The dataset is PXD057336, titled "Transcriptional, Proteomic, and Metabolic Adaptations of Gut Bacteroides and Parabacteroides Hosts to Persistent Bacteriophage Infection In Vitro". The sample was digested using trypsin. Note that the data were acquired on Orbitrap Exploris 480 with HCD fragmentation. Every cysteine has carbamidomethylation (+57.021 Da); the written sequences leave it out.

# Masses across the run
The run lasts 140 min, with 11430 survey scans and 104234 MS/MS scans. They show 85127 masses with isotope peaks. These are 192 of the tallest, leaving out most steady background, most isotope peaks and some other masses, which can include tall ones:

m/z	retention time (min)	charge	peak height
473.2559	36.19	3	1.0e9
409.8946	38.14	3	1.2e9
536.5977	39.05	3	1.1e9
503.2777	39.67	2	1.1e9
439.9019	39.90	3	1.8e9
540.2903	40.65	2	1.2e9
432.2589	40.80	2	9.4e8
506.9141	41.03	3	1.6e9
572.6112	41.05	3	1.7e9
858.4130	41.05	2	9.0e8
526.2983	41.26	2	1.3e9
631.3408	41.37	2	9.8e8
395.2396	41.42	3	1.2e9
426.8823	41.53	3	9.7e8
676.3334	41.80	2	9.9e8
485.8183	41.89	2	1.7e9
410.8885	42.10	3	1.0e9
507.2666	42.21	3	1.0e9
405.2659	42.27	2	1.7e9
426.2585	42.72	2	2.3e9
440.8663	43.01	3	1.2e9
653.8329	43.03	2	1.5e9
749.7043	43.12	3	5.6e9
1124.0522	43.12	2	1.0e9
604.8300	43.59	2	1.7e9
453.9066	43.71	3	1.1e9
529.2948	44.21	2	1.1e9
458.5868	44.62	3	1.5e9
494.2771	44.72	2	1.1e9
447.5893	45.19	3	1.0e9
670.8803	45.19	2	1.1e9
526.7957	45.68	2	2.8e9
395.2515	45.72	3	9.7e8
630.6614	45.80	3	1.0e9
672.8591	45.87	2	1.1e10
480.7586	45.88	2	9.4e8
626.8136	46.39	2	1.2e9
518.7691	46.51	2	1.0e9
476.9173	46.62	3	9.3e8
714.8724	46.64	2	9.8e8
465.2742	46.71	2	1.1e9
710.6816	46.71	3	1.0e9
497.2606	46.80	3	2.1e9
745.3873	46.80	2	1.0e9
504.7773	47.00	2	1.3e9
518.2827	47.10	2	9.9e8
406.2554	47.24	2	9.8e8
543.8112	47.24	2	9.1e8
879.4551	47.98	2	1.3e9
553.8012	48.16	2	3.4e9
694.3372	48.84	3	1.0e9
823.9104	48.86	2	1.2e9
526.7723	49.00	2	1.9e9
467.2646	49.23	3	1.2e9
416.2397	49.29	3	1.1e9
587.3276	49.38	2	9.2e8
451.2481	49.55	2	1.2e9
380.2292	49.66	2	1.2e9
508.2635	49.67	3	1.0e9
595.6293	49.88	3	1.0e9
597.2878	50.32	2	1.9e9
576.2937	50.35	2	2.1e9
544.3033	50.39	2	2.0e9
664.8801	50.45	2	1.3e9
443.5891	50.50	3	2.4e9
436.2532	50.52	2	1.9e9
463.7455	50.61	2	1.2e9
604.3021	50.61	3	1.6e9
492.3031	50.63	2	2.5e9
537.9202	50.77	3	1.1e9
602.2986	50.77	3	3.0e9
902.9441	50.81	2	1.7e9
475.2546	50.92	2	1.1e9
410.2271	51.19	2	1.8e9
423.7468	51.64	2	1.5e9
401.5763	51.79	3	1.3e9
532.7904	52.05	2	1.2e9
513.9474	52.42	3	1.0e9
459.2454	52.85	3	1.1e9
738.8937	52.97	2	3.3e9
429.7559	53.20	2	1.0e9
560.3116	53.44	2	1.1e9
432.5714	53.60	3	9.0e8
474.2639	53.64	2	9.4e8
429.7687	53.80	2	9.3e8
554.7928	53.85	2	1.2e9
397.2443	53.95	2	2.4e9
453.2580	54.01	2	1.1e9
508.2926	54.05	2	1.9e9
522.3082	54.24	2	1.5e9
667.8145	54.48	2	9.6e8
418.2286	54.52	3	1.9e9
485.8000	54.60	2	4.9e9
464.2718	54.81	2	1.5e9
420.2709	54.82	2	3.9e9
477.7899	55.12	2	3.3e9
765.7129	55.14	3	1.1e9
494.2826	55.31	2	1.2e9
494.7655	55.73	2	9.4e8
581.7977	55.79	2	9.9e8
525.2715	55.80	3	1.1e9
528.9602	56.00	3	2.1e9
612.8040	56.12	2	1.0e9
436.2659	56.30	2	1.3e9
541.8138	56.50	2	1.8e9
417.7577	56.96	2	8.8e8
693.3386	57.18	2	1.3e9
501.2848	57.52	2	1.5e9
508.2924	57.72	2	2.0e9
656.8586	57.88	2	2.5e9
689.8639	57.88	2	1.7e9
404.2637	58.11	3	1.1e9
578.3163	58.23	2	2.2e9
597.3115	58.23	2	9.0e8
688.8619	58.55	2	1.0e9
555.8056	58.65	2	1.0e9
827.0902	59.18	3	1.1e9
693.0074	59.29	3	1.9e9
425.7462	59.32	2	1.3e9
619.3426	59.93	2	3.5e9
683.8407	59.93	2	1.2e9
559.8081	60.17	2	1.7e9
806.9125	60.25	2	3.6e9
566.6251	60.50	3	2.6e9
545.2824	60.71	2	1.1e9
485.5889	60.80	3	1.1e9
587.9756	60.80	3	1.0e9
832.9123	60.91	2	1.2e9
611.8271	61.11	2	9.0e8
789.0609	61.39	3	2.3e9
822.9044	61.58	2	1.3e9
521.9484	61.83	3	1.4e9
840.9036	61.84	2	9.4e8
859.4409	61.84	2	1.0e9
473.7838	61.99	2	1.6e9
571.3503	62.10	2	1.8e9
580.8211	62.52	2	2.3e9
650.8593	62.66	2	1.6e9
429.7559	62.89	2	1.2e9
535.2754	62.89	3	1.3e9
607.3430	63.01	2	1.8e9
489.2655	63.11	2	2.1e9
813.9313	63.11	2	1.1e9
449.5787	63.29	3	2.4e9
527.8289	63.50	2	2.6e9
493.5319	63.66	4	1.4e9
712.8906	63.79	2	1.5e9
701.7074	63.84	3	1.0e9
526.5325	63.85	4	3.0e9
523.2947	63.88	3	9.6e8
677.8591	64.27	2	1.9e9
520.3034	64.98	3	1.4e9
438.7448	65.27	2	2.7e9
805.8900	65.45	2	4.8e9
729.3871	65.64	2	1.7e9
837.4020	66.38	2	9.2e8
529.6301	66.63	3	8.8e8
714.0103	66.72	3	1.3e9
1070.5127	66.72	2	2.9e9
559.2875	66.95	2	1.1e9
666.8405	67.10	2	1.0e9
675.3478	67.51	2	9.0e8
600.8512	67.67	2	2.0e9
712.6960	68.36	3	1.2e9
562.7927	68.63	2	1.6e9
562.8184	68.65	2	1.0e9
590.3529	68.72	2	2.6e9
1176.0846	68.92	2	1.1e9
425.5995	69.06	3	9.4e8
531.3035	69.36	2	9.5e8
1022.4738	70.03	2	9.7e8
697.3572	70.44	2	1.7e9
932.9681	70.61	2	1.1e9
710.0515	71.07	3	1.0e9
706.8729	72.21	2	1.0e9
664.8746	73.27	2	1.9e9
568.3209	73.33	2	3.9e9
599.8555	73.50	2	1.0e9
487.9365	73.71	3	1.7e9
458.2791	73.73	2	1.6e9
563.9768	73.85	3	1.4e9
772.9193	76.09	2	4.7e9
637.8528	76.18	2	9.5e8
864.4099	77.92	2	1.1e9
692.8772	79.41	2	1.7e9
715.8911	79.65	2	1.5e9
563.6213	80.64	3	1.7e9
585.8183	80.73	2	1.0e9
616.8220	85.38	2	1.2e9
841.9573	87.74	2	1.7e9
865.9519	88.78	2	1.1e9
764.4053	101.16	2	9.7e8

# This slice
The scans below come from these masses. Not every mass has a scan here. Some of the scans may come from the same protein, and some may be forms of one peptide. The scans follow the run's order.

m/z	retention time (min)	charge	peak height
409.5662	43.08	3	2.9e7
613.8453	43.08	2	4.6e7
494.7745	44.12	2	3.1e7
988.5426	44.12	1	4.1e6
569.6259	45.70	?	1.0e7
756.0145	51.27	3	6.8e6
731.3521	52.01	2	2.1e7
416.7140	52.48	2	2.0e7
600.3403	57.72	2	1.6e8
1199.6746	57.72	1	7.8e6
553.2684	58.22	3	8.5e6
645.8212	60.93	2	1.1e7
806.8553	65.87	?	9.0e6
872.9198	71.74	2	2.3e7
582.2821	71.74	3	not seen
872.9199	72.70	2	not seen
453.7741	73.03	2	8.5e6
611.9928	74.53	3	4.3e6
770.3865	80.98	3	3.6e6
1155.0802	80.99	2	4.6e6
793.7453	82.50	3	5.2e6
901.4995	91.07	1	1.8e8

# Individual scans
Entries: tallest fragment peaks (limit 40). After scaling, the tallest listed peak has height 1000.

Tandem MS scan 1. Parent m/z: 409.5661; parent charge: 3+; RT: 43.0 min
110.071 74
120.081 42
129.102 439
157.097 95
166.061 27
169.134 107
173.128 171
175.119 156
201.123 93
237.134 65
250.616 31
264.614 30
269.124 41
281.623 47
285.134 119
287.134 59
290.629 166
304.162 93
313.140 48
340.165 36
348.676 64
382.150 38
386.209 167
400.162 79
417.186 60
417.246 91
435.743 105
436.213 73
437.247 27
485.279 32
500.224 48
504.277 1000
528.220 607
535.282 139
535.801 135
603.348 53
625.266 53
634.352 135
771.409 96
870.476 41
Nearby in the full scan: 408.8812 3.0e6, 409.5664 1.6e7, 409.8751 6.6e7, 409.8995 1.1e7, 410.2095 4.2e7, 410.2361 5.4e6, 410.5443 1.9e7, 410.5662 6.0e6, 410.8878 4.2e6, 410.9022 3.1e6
Fragment annotation: 175.12 -> y1 +R | 436.21 -> y4 +SSS | 535.28 -> y5 +V | 634.35 -> y6 +V | 771.41 -> y7 +H | 386.21 -> y7²⁺ | 870.48 -> y8 +V | 435.74 -> y8²⁺ | 485.28 -> y9²⁺ +V | 535.80 -> y10²⁺ +T | 157.10 -> b2 +GV | 129.10 -> a2 | 437.25 -> TVVH internal | 110.07 -> imm. H
Proposed sequence: GVTVVHVVSSSR
Confidence in the match: almost certain, 99%
Another precursor seems to contribute: FHDQPVSIER [z=3] - 285.13 -> b2 | 304.16 -> y2 | 400.16 -> b3 | 417.25 -> y3 | 504.28 -> y4 | 528.22 -> b4 | 603.35 -> y5

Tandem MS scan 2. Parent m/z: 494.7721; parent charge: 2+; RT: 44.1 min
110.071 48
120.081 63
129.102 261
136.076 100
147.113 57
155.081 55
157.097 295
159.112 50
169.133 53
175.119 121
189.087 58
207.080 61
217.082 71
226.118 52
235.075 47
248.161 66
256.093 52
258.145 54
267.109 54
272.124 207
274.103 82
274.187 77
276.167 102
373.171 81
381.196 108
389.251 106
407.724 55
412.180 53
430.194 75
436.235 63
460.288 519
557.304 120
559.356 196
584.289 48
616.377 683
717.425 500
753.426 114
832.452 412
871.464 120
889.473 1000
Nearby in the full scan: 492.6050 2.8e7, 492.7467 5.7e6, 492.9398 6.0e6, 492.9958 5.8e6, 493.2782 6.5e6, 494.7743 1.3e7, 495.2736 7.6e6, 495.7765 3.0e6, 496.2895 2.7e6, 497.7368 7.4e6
Fragment annotation: 175.12 -> y1 +R | 276.17 -> y2 +T | 389.25 -> y3 +I | 460.29 -> y4 +A | 559.36 -> y5 +V | 616.38 -> y6 +G | 717.43 -> y7 +T | 832.45 -> y8 +D | 889.47 -> y9 +G | 157.10 -> b2 +VG | 272.12 -> b3 +D | 373.17 -> b4 +T | 430.19 -> b5 +G | 407.72 -> y8-H2O²⁺ | 871.46 -> y9-H2O | 436.24 -> y9-H2O²⁺ | 412.18 -> b5-H2O | 129.10 -> a2 | 189.09 -> DT-CO internal | 217.08 -> DT internal | 256.09 -> GDT-H2O internal | 258.15 -> TGV internal | 274.10 -> GDT internal
Proposed sequence: VGDTGVAITR
Confidence in the match: highly likely, 90%

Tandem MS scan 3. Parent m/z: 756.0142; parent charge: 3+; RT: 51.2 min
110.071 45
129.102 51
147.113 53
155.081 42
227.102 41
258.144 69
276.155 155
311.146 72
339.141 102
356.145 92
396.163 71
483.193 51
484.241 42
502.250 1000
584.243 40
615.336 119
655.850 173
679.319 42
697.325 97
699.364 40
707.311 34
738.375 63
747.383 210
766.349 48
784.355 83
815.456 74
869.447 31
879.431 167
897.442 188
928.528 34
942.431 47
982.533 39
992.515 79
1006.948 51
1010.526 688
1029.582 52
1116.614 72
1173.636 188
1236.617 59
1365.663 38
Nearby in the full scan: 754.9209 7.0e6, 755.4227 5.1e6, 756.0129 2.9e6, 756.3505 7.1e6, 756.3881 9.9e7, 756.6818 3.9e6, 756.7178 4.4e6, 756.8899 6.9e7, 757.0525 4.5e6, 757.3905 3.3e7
Fragment annotation: 942.43 -> y15²⁺ | 1006.95 -> y16²⁺ +E | 155.08 -> b2 +GP | 110.07 -> imm. H
Proposed sequence: GPVENYSDRNHCTDLGLYR
Confidence in the match: about even, 60%
Another precursor seems to contribute: GGSHGSTLSIIPEEK [z=2] - 147.11 -> y1 | 276.16 -> y2 | 339.14 -> b4 | 396.16 -> b5 | 483.19 -> b6 | 502.25 -> y4 | 584.24 -> b7 | 615.34 -> y5 | 697.33 -> b8 | 784.36 -> b9 | 815.46 -> y7 | 897.44 -> b10 | 1010.53 -> b11 | 1029.58 -> y9 | 1116.61 -> y10 | 1173.64 -> y11 | 1236.62 -> b13 | 1365.66 -> b14

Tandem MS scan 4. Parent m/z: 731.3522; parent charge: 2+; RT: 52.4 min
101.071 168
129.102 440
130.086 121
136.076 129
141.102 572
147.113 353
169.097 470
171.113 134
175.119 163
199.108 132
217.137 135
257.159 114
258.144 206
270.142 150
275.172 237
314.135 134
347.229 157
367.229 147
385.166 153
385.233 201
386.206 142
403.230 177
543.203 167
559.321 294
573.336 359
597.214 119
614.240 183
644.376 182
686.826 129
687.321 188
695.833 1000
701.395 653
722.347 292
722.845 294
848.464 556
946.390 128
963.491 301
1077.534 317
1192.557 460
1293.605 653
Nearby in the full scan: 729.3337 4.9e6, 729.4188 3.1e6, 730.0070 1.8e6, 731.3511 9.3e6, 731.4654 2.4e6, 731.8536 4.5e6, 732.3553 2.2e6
Fragment annotation: 147.11 -> y1 +K | 275.17 -> y2 +Q | 403.23 -> y3 +Q | 573.34 -> y5 +GL | 644.38 -> y6 +A | 701.40 -> y7 +G | 848.46 -> y8 +F | 963.49 -> y9 +D | 1077.53 -> y10 +N | 1192.56 -> y11 +D | 1293.61 -> y12 +T | 695.83 -> y13²⁺ +P | 169.10 -> b2 +AP | 270.14 -> b3 +T | 614.24 -> b6 +DND | 946.39 -> b10 | 129.10 -> y1-H2O | 130.09 -> y1-NH3 | 257.16 -> y2-H2O | 258.14 -> y2-NH3 | 386.21 -> y3-NH3 | 686.83 -> y13-H2O²⁺ | 687.32 -> y13-NH3²⁺ | 597.21 -> b6-NH3 | 141.10 -> a2 | 722.35 -> precursor-H2O²⁺ | 722.85 -> precursor-NH3²⁺ | 171.11 -> GL internal | 199.11 -> PT internal | 314.14 -> PTD internal | 543.20 -> PTDND internal | 101.07 -> imm. Q
Proposed sequence: APTDNDFGAGLQQK
Confidence in the match: almost certain, 99%

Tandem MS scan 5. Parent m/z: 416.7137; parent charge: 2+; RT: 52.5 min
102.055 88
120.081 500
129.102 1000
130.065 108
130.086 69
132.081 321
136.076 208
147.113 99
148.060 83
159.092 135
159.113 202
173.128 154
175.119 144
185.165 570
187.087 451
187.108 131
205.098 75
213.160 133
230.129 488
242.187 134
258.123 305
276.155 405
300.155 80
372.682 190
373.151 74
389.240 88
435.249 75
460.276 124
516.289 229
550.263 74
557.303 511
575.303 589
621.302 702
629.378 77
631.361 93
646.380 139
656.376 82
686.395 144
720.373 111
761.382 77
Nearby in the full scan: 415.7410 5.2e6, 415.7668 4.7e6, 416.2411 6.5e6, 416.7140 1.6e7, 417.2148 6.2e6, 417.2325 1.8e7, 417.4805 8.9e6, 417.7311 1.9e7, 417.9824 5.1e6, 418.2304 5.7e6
Fragment annotation: 148.06 -> y1 +E | 276.16 -> y2 +K | 389.24 -> y3 +L | 460.28 -> y4 +A | 575.30 -> y5 +D | 761.38 -> y6 +W | 258.12 -> b2 +AW | 373.15 -> b3 +D | 372.68 -> y6-NH3²⁺ | 230.13 -> a2 | 300.16 -> DAL internal | 102.06 -> imm. E | 159.09 -> imm. W
Proposed sequence: AWDALKE
Confidence in the match: almost certain, 99%

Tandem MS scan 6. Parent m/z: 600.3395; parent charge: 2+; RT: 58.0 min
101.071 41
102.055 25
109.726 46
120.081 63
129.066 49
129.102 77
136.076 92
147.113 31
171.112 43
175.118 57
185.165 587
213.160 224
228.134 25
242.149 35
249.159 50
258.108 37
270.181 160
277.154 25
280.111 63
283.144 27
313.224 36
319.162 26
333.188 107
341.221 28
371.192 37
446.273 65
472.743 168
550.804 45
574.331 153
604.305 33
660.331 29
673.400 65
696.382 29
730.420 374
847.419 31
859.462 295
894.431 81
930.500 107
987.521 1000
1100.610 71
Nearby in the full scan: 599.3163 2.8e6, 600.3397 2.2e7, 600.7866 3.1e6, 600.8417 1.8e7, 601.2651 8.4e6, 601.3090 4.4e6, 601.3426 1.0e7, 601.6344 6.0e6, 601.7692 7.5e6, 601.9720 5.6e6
Fragment annotation: 175.12 -> y1 +R | 333.19 -> y3 +GT | 446.27 -> y4 +I | 574.33 -> y5 +Q | 673.40 -> y6 +V | 730.42 -> y7 +G | 859.46 -> y8 +E | 930.50 -> y9 +A | 987.52 -> y10 +G | 1100.61 -> y11 +L | 550.80 -> y11²⁺ | 213.16 -> b2 +VL | 270.18 -> b3 +G | 341.22 -> b4 +A | 185.17 -> a2 | 313.22 -> a4 | 129.07 -> GA internal | 171.11 -> LG internal | 228.13 -> VQ internal | 242.15 -> QI internal | 258.11 -> GAE internal | 371.19 -> LGAE internal | 101.07 -> imm. Q | 102.06 -> imm. E
Proposed sequence: VLGAEGVQIGTR
Confidence in the match: almost certain, 99%

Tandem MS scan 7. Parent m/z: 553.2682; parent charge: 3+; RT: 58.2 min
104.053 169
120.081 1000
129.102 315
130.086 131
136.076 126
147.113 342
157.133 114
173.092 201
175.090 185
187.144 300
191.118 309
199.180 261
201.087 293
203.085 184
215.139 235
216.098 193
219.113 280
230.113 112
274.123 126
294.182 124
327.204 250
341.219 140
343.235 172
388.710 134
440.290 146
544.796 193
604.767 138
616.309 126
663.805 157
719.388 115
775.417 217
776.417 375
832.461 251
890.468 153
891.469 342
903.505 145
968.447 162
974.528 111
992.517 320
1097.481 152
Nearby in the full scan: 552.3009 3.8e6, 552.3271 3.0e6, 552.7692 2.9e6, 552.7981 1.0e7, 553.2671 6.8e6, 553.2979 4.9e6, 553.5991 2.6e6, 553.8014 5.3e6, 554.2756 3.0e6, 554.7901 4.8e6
Fragment annotation: 147.11 -> y1 +K | 294.18 -> y2 +F | 968.45 -> y8 | 1097.48 -> y9 +E | 663.81 -> y11²⁺ +TQ | 219.11 -> b2 +FA | 129.10 -> y1-H2O | 130.09 -> y1-NH3 | 604.77 -> y10-NH3²⁺ | 191.12 -> a2 | 120.08 -> imm. F | 136.08 -> imm. Y
Proposed sequence: FALTQESSAHEYFK
Confidence in the match: highly likely, 90%

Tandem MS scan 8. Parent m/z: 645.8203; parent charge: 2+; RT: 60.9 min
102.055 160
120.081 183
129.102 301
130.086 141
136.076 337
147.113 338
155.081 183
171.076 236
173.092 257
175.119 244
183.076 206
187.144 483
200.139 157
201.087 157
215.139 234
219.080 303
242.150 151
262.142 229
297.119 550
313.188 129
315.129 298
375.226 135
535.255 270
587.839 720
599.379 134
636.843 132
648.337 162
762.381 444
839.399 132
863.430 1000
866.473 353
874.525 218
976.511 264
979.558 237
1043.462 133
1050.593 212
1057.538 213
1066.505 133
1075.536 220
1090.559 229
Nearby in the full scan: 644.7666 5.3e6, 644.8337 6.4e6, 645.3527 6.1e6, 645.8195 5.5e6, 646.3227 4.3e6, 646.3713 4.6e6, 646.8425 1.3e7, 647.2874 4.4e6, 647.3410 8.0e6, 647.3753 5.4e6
Fragment annotation: 147.11 -> y1 +K | 262.14 -> y2 +D | 375.23 -> y3 +I | 535.26 -> y4 +C | 648.34 -> y5 +L | 762.38 -> y6 +N | 863.43 -> y7 +T | 976.51 -> y8 +L | 1090.56 -> y9 +N | 201.09 -> b2 +EA | 315.13 -> b3 +N | 129.10 -> y1-H2O | 130.09 -> y1-NH3 | 183.08 -> b2-H2O | 297.12 -> b3-H2O | 102.06 -> a1 | 173.09 -> a2 | 187.14 -> LT-CO internal | 215.14 -> LT internal
Proposed sequence: EANLTNLCIDK
Confidence in the match: almost certain, 99%

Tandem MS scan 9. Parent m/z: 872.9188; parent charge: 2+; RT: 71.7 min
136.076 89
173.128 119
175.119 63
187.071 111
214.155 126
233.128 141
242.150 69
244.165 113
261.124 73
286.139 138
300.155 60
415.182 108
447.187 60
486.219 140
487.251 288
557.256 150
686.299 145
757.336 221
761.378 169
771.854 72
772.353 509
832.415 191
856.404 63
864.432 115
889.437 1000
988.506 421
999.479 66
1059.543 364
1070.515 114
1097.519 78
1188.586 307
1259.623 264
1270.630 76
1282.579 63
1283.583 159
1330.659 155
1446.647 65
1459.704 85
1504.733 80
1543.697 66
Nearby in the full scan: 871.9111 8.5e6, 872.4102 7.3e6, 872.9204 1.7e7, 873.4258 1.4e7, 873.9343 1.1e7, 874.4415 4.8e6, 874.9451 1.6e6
Fragment annotation: 175.12 -> y1 +R | 761.38 -> y6 | 832.42 -> y7 +A | 889.44 -> y8 +G | 988.51 -> y9 +V | 1059.54 -> y10 +A | 1188.59 -> y11 +E | 1259.62 -> y12 +A | 1330.66 -> y13 +A | 1459.70 -> y14 +E | 187.07 -> b2 +DA | 286.14 -> b3 +V | 415.18 -> b4 +E | 486.22 -> b5 +A | 557.26 -> b6 +A | 686.30 -> b7 +E | 757.34 -> b8 +A | 856.40 -> b9 +V | 300.16 -> AVE internal
Proposed sequence: DAVEAAEAVGATQDELR
Confidence in the match: almost certain, 99%

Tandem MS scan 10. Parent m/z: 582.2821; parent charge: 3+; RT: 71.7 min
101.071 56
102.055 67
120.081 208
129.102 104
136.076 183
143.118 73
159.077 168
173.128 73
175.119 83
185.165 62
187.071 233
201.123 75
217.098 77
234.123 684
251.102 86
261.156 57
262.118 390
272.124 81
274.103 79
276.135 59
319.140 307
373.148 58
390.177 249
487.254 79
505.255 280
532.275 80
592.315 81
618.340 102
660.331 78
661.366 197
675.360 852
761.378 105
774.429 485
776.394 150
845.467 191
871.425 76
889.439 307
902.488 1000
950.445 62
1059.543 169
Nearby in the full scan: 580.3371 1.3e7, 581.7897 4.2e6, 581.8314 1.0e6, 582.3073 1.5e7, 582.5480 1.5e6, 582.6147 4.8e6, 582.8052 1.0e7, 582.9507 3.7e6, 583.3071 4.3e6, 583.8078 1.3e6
Same neutral mass as scan 9, in a different charge state and at about the same time. The peaks in common include scan 9's b2, y1, y6, y8 and y10.
Fragment annotation: 175.12 -> y1 +R | 532.28 -> y4 +DEL | 660.33 -> y5 +Q | 761.38 -> y6 +T | 889.44 -> y8 +GA | 1059.54 -> y10 +AV | 187.07 -> b2 +DA | 871.43 -> y8-H2O | 159.08 -> a2 | 101.07 -> imm. Q | 102.06 -> imm. E
Proposed sequence: DAVEAAEAVGATQDELR
Confidence in the match: highly likely, 90%
Another precursor seems to contribute: NFGAVGIGLCR [z=2] - 262.12 -> b2 | 319.14 -> b3 | 390.18 -> b4 | 505.26 -> y4 | 618.34 -> y5 | 675.36 -> y6 | 774.43 -> y7 | 845.47 -> y8 | 902.49 -> y9

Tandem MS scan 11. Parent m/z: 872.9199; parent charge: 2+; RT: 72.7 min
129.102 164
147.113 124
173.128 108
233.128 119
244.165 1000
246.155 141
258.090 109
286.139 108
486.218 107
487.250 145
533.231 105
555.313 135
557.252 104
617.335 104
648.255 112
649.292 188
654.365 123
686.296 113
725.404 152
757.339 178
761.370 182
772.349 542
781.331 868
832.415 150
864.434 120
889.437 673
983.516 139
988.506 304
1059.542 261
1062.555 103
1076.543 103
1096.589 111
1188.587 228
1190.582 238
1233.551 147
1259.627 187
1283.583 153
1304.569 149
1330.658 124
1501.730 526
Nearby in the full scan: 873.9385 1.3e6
Same precursor as scan 9. Recurring here: scan 9's b8, y7, y8, y9, y10, y11, y12 and y13.
Fragment annotation: 832.42 -> y7 | 889.44 -> y8 +G | 988.51 -> y9 +V | 1059.54 -> y10 +A | 1188.59 -> y11 +E | 1259.63 -> y12 +A | 1330.66 -> y13 +A | 286.14 -> b3 +DAV | 486.22 -> b5 +EA | 557.25 -> b6 +A | 686.30 -> b7 +E | 757.34 -> b8 +A
Proposed sequence: DAVEAAEAVGATQDELR
Confidence in the match: almost certain, 99%

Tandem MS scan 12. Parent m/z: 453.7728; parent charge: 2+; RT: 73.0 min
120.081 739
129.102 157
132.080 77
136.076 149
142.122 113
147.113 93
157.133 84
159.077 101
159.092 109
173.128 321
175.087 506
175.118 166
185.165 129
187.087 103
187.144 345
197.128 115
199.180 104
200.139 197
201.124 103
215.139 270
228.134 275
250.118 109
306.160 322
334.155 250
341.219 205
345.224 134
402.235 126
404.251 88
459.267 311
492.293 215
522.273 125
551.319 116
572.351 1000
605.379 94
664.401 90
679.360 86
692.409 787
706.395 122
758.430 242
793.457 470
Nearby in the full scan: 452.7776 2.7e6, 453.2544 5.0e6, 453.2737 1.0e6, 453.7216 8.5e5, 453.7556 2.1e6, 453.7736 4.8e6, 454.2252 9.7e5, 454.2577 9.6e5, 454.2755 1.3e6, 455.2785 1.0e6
Fragment annotation: 175.12 -> y1 +R | 345.22 -> y3 +GI | 492.29 -> y4 +F | 605.38 -> y5 +L | 692.41 -> y6 +S | 793.46 -> y7 +T | 215.14 -> b2 +IT | 197.13 -> b2-H2O | 187.14 -> a2 | 120.08 -> imm. F
Proposed sequence: ITSLFGIR
Confidence in the match: almost certain, 99%

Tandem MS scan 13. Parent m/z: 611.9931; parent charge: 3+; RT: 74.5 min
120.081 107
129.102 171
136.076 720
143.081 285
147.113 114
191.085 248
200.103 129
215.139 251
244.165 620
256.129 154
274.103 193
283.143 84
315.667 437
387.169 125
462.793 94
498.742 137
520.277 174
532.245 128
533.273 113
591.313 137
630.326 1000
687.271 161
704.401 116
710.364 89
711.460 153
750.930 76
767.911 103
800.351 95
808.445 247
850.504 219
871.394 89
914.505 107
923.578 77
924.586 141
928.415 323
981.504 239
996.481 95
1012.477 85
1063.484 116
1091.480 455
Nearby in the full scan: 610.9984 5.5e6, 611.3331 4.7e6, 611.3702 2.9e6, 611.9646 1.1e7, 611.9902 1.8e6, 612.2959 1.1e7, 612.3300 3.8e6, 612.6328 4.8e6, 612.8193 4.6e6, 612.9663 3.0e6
Fragment annotation: 711.46 -> y6 | 750.93 -> y13²⁺ | 808.45 -> y14²⁺ +D | 923.58 -> y8-NH3 | 191.09 -> a2 | 120.08 -> imm. F
Proposed sequence: SMDGFLNEKTPIIVNR
Confidence in the match: about even, 60%
Another precursor seems to contribute: YGDDHVIAGYIPSAMPK [z=3] - 147.11 -> y1 | 244.17 -> y2 | 533.27 -> y5 | 630.33 -> y6 | 687.27 -> b6 | 871.39 -> b8 | 928.42 -> b9 | 1091.48 -> b10

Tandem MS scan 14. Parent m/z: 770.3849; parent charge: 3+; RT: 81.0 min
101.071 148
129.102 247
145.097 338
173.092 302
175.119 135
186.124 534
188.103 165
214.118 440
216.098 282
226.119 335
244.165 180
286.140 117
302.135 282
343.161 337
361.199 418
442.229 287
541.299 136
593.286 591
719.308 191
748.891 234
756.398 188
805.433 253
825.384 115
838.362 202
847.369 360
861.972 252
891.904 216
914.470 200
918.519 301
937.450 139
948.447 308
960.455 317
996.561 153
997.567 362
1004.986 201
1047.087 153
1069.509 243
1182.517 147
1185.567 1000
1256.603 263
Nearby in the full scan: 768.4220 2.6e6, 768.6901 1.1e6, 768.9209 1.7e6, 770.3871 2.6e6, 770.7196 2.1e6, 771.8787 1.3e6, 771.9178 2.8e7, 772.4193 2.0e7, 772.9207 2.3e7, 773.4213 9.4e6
Fragment annotation: 175.12 -> y1 +R | 361.20 -> y2 +W | 719.31 -> y5 +END | 847.37 -> y6 +Q | 960.46 -> y7 +I | 1185.57 -> y9 +PQ | 593.29 -> y9²⁺ | 1256.60 -> y10 +A | 214.12 -> b2 +NV | 343.16 -> b3 +E | 442.23 -> b4 +V | 541.30 -> b5 +V | 186.12 -> a2 | 188.10 -> NT-CO internal | 216.10 -> NT internal | 226.12 -> PQ internal | 101.07 -> imm. Q
Proposed sequence: NVEVVNTPTVAPQIQENDWR
Confidence in the match: highly likely, 90%

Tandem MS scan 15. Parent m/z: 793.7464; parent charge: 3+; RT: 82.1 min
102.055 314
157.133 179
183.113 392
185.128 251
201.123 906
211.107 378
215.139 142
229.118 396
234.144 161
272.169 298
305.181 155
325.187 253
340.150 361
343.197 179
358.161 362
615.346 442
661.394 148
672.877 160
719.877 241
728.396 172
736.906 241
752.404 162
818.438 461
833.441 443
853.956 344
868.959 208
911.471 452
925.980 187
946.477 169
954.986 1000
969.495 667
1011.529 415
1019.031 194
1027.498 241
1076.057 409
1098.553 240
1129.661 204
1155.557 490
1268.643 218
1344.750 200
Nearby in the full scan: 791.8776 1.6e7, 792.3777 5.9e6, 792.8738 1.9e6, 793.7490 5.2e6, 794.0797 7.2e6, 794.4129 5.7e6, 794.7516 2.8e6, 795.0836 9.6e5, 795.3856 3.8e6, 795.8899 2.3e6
Fragment annotation: 615.35 -> y5 | 752.40 -> y6 +H | 1027.50 -> y9 +GSM | 1155.56 -> y11 +GA | 1268.64 -> y12 +L | 719.88 -> y14²⁺ +GL | 833.44 -> y17²⁺ +GGL | 868.96 -> y18²⁺ +A | 925.98 -> y19²⁺ +N | 969.50 -> y20²⁺ +S | 1019.03 -> y21²⁺ +V | 185.13 -> b2 +LA | 343.20 -> b4 +SA | 325.19 -> b4-H2O | 157.13 -> a2 | 102.06 -> imm. E
Proposed sequence: LASAVSNAGGLGLLGAGSMHPETLR
Confidence in the match: highly likely, 90%
Another precursor seems to contribute: EVELSDAYQNTGAQLVKEVASK [z=3] - 229.12 -> b2 | 234.14 -> y2 | 305.18 -> y3 | 358.16 -> b3 | 1129.66 -> y11 | 1344.75 -> y13

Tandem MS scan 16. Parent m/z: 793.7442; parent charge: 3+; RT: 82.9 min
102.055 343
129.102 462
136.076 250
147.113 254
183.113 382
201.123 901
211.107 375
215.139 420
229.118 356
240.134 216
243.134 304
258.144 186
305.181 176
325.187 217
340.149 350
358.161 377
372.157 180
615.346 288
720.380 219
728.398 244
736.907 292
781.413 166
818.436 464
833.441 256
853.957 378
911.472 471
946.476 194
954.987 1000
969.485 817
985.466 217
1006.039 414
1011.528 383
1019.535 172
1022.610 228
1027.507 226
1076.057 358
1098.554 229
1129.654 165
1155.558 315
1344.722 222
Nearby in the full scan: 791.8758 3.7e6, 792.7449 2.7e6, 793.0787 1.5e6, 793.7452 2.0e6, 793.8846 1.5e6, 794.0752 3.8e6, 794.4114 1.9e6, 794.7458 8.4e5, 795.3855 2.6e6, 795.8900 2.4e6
The same precursor as scan 15. Recurring here: scan 15's y5, y9, y11, y17²⁺ and y20²⁺.
Fragment annotation: 615.35 -> y5 | 1027.51 -> y9 | 1098.55 -> y10 +A | 1155.56 -> y11 +G | 833.44 -> y17²⁺ | 969.49 -> y20²⁺ +SNA | 325.19 -> b4-H2O | 102.06 -> imm. E
Proposed sequence: LASAVSNAGGLGLLGAGSMHPETLR
Confidence in the match: highly likely, 90%
Other contenders: EVELSDAYQNTGAQLVKEVASK - less likely, 5%

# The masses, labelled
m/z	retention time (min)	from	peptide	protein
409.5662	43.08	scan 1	GVTVVHVVSSSR	Oxidoreductase, 2-nitropropane dioxygenase family protein (A0A139LR87)
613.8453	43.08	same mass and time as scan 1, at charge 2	GVTVVHVVSSSR	Oxidoreductase, 2-nitropropane dioxygenase family protein (A0A139LR87)
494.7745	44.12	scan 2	VGDTGVAITR	Uncharacterized protein (A0A6N2XEP0)
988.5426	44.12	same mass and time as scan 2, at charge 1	VGDTGVAITR	Uncharacterized protein (A0A6N2XEP0)
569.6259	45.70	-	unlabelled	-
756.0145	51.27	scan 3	GPVENYSDRNHCTDLGLYR (uncertain)	Beta-galactosidase (A0A3E4KYS7), if the peptide is right
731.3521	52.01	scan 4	APTDNDFGAGLQQK	Beta-galactosidase (A0A3E4KYS7)
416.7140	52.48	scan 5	AWDALKE	Oxidoreductase, 2-nitropropane dioxygenase family protein (A0A139LR87)
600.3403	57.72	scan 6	VLGAEGVQIGTR	Oxidoreductase, 2-nitropropane dioxygenase family protein (A0A139LR87)
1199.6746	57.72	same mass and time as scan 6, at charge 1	VLGAEGVQIGTR	Oxidoreductase, 2-nitropropane dioxygenase family protein (A0A139LR87)
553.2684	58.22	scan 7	FALTQESSAHEYFK	Oxidoreductase, 2-nitropropane dioxygenase family protein (A0A139LR87)
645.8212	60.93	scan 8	EANLTNLCIDK	Beta-galactosidase (A0A3E4KYS7)
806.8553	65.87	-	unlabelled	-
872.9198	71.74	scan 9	DAVEAAEAVGATQDELR	Oxidoreductase, 2-nitropropane dioxygenase family protein (A0A139LR87)
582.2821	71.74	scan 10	DAVEAAEAVGATQDELR	Oxidoreductase, 2-nitropropane dioxygenase family protein (A0A139LR87)
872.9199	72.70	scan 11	DAVEAAEAVGATQDELR	Oxidoreductase, 2-nitropropane dioxygenase family protein (A0A139LR87)
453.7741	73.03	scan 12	ITSLFGIR	Oxidoreductase, 2-nitropropane dioxygenase family protein (A0A139LR87)
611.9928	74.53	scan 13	SMDGFLNEKTPIIVNR (uncertain)	Uncharacterized protein (A0A6N2XEP0), if the peptide is right
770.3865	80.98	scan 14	NVEVVNTPTVAPQIQENDWR	Beta-galactosidase (A0A3E4KYS7)
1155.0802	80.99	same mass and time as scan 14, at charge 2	NVEVVNTPTVAPQIQENDWR	Beta-galactosidase (A0A3E4KYS7)
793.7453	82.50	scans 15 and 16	LASAVSNAGGLGLLGAGSMHPETLR	Oxidoreductase, 2-nitropropane dioxygenase family protein (A0A139LR87)
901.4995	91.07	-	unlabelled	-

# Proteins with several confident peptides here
- Scans 1, 5, 6, 7, 9, 10, 11, 12, 15 and 16: 7 peptides of Oxidoreductase, 2-nitropropane dioxygenase family protein (HMPREF2531_01180, A0A139LR87, Bacteroides intestinalis). These scans cover residues 4-11, 27-51, 109-120, 183-208, 238-254 and 307-313 of its 313 residues.
- Scans 4, 8 and 14: 3 peptides of Beta-galactosidase (DWX27_15855, A0A3E4KYS7, Bacteroides intestinalis). These scans cover residues 725-744, 788-801 and 979-989 of its 1031 residues. Scan 3 may belong here too.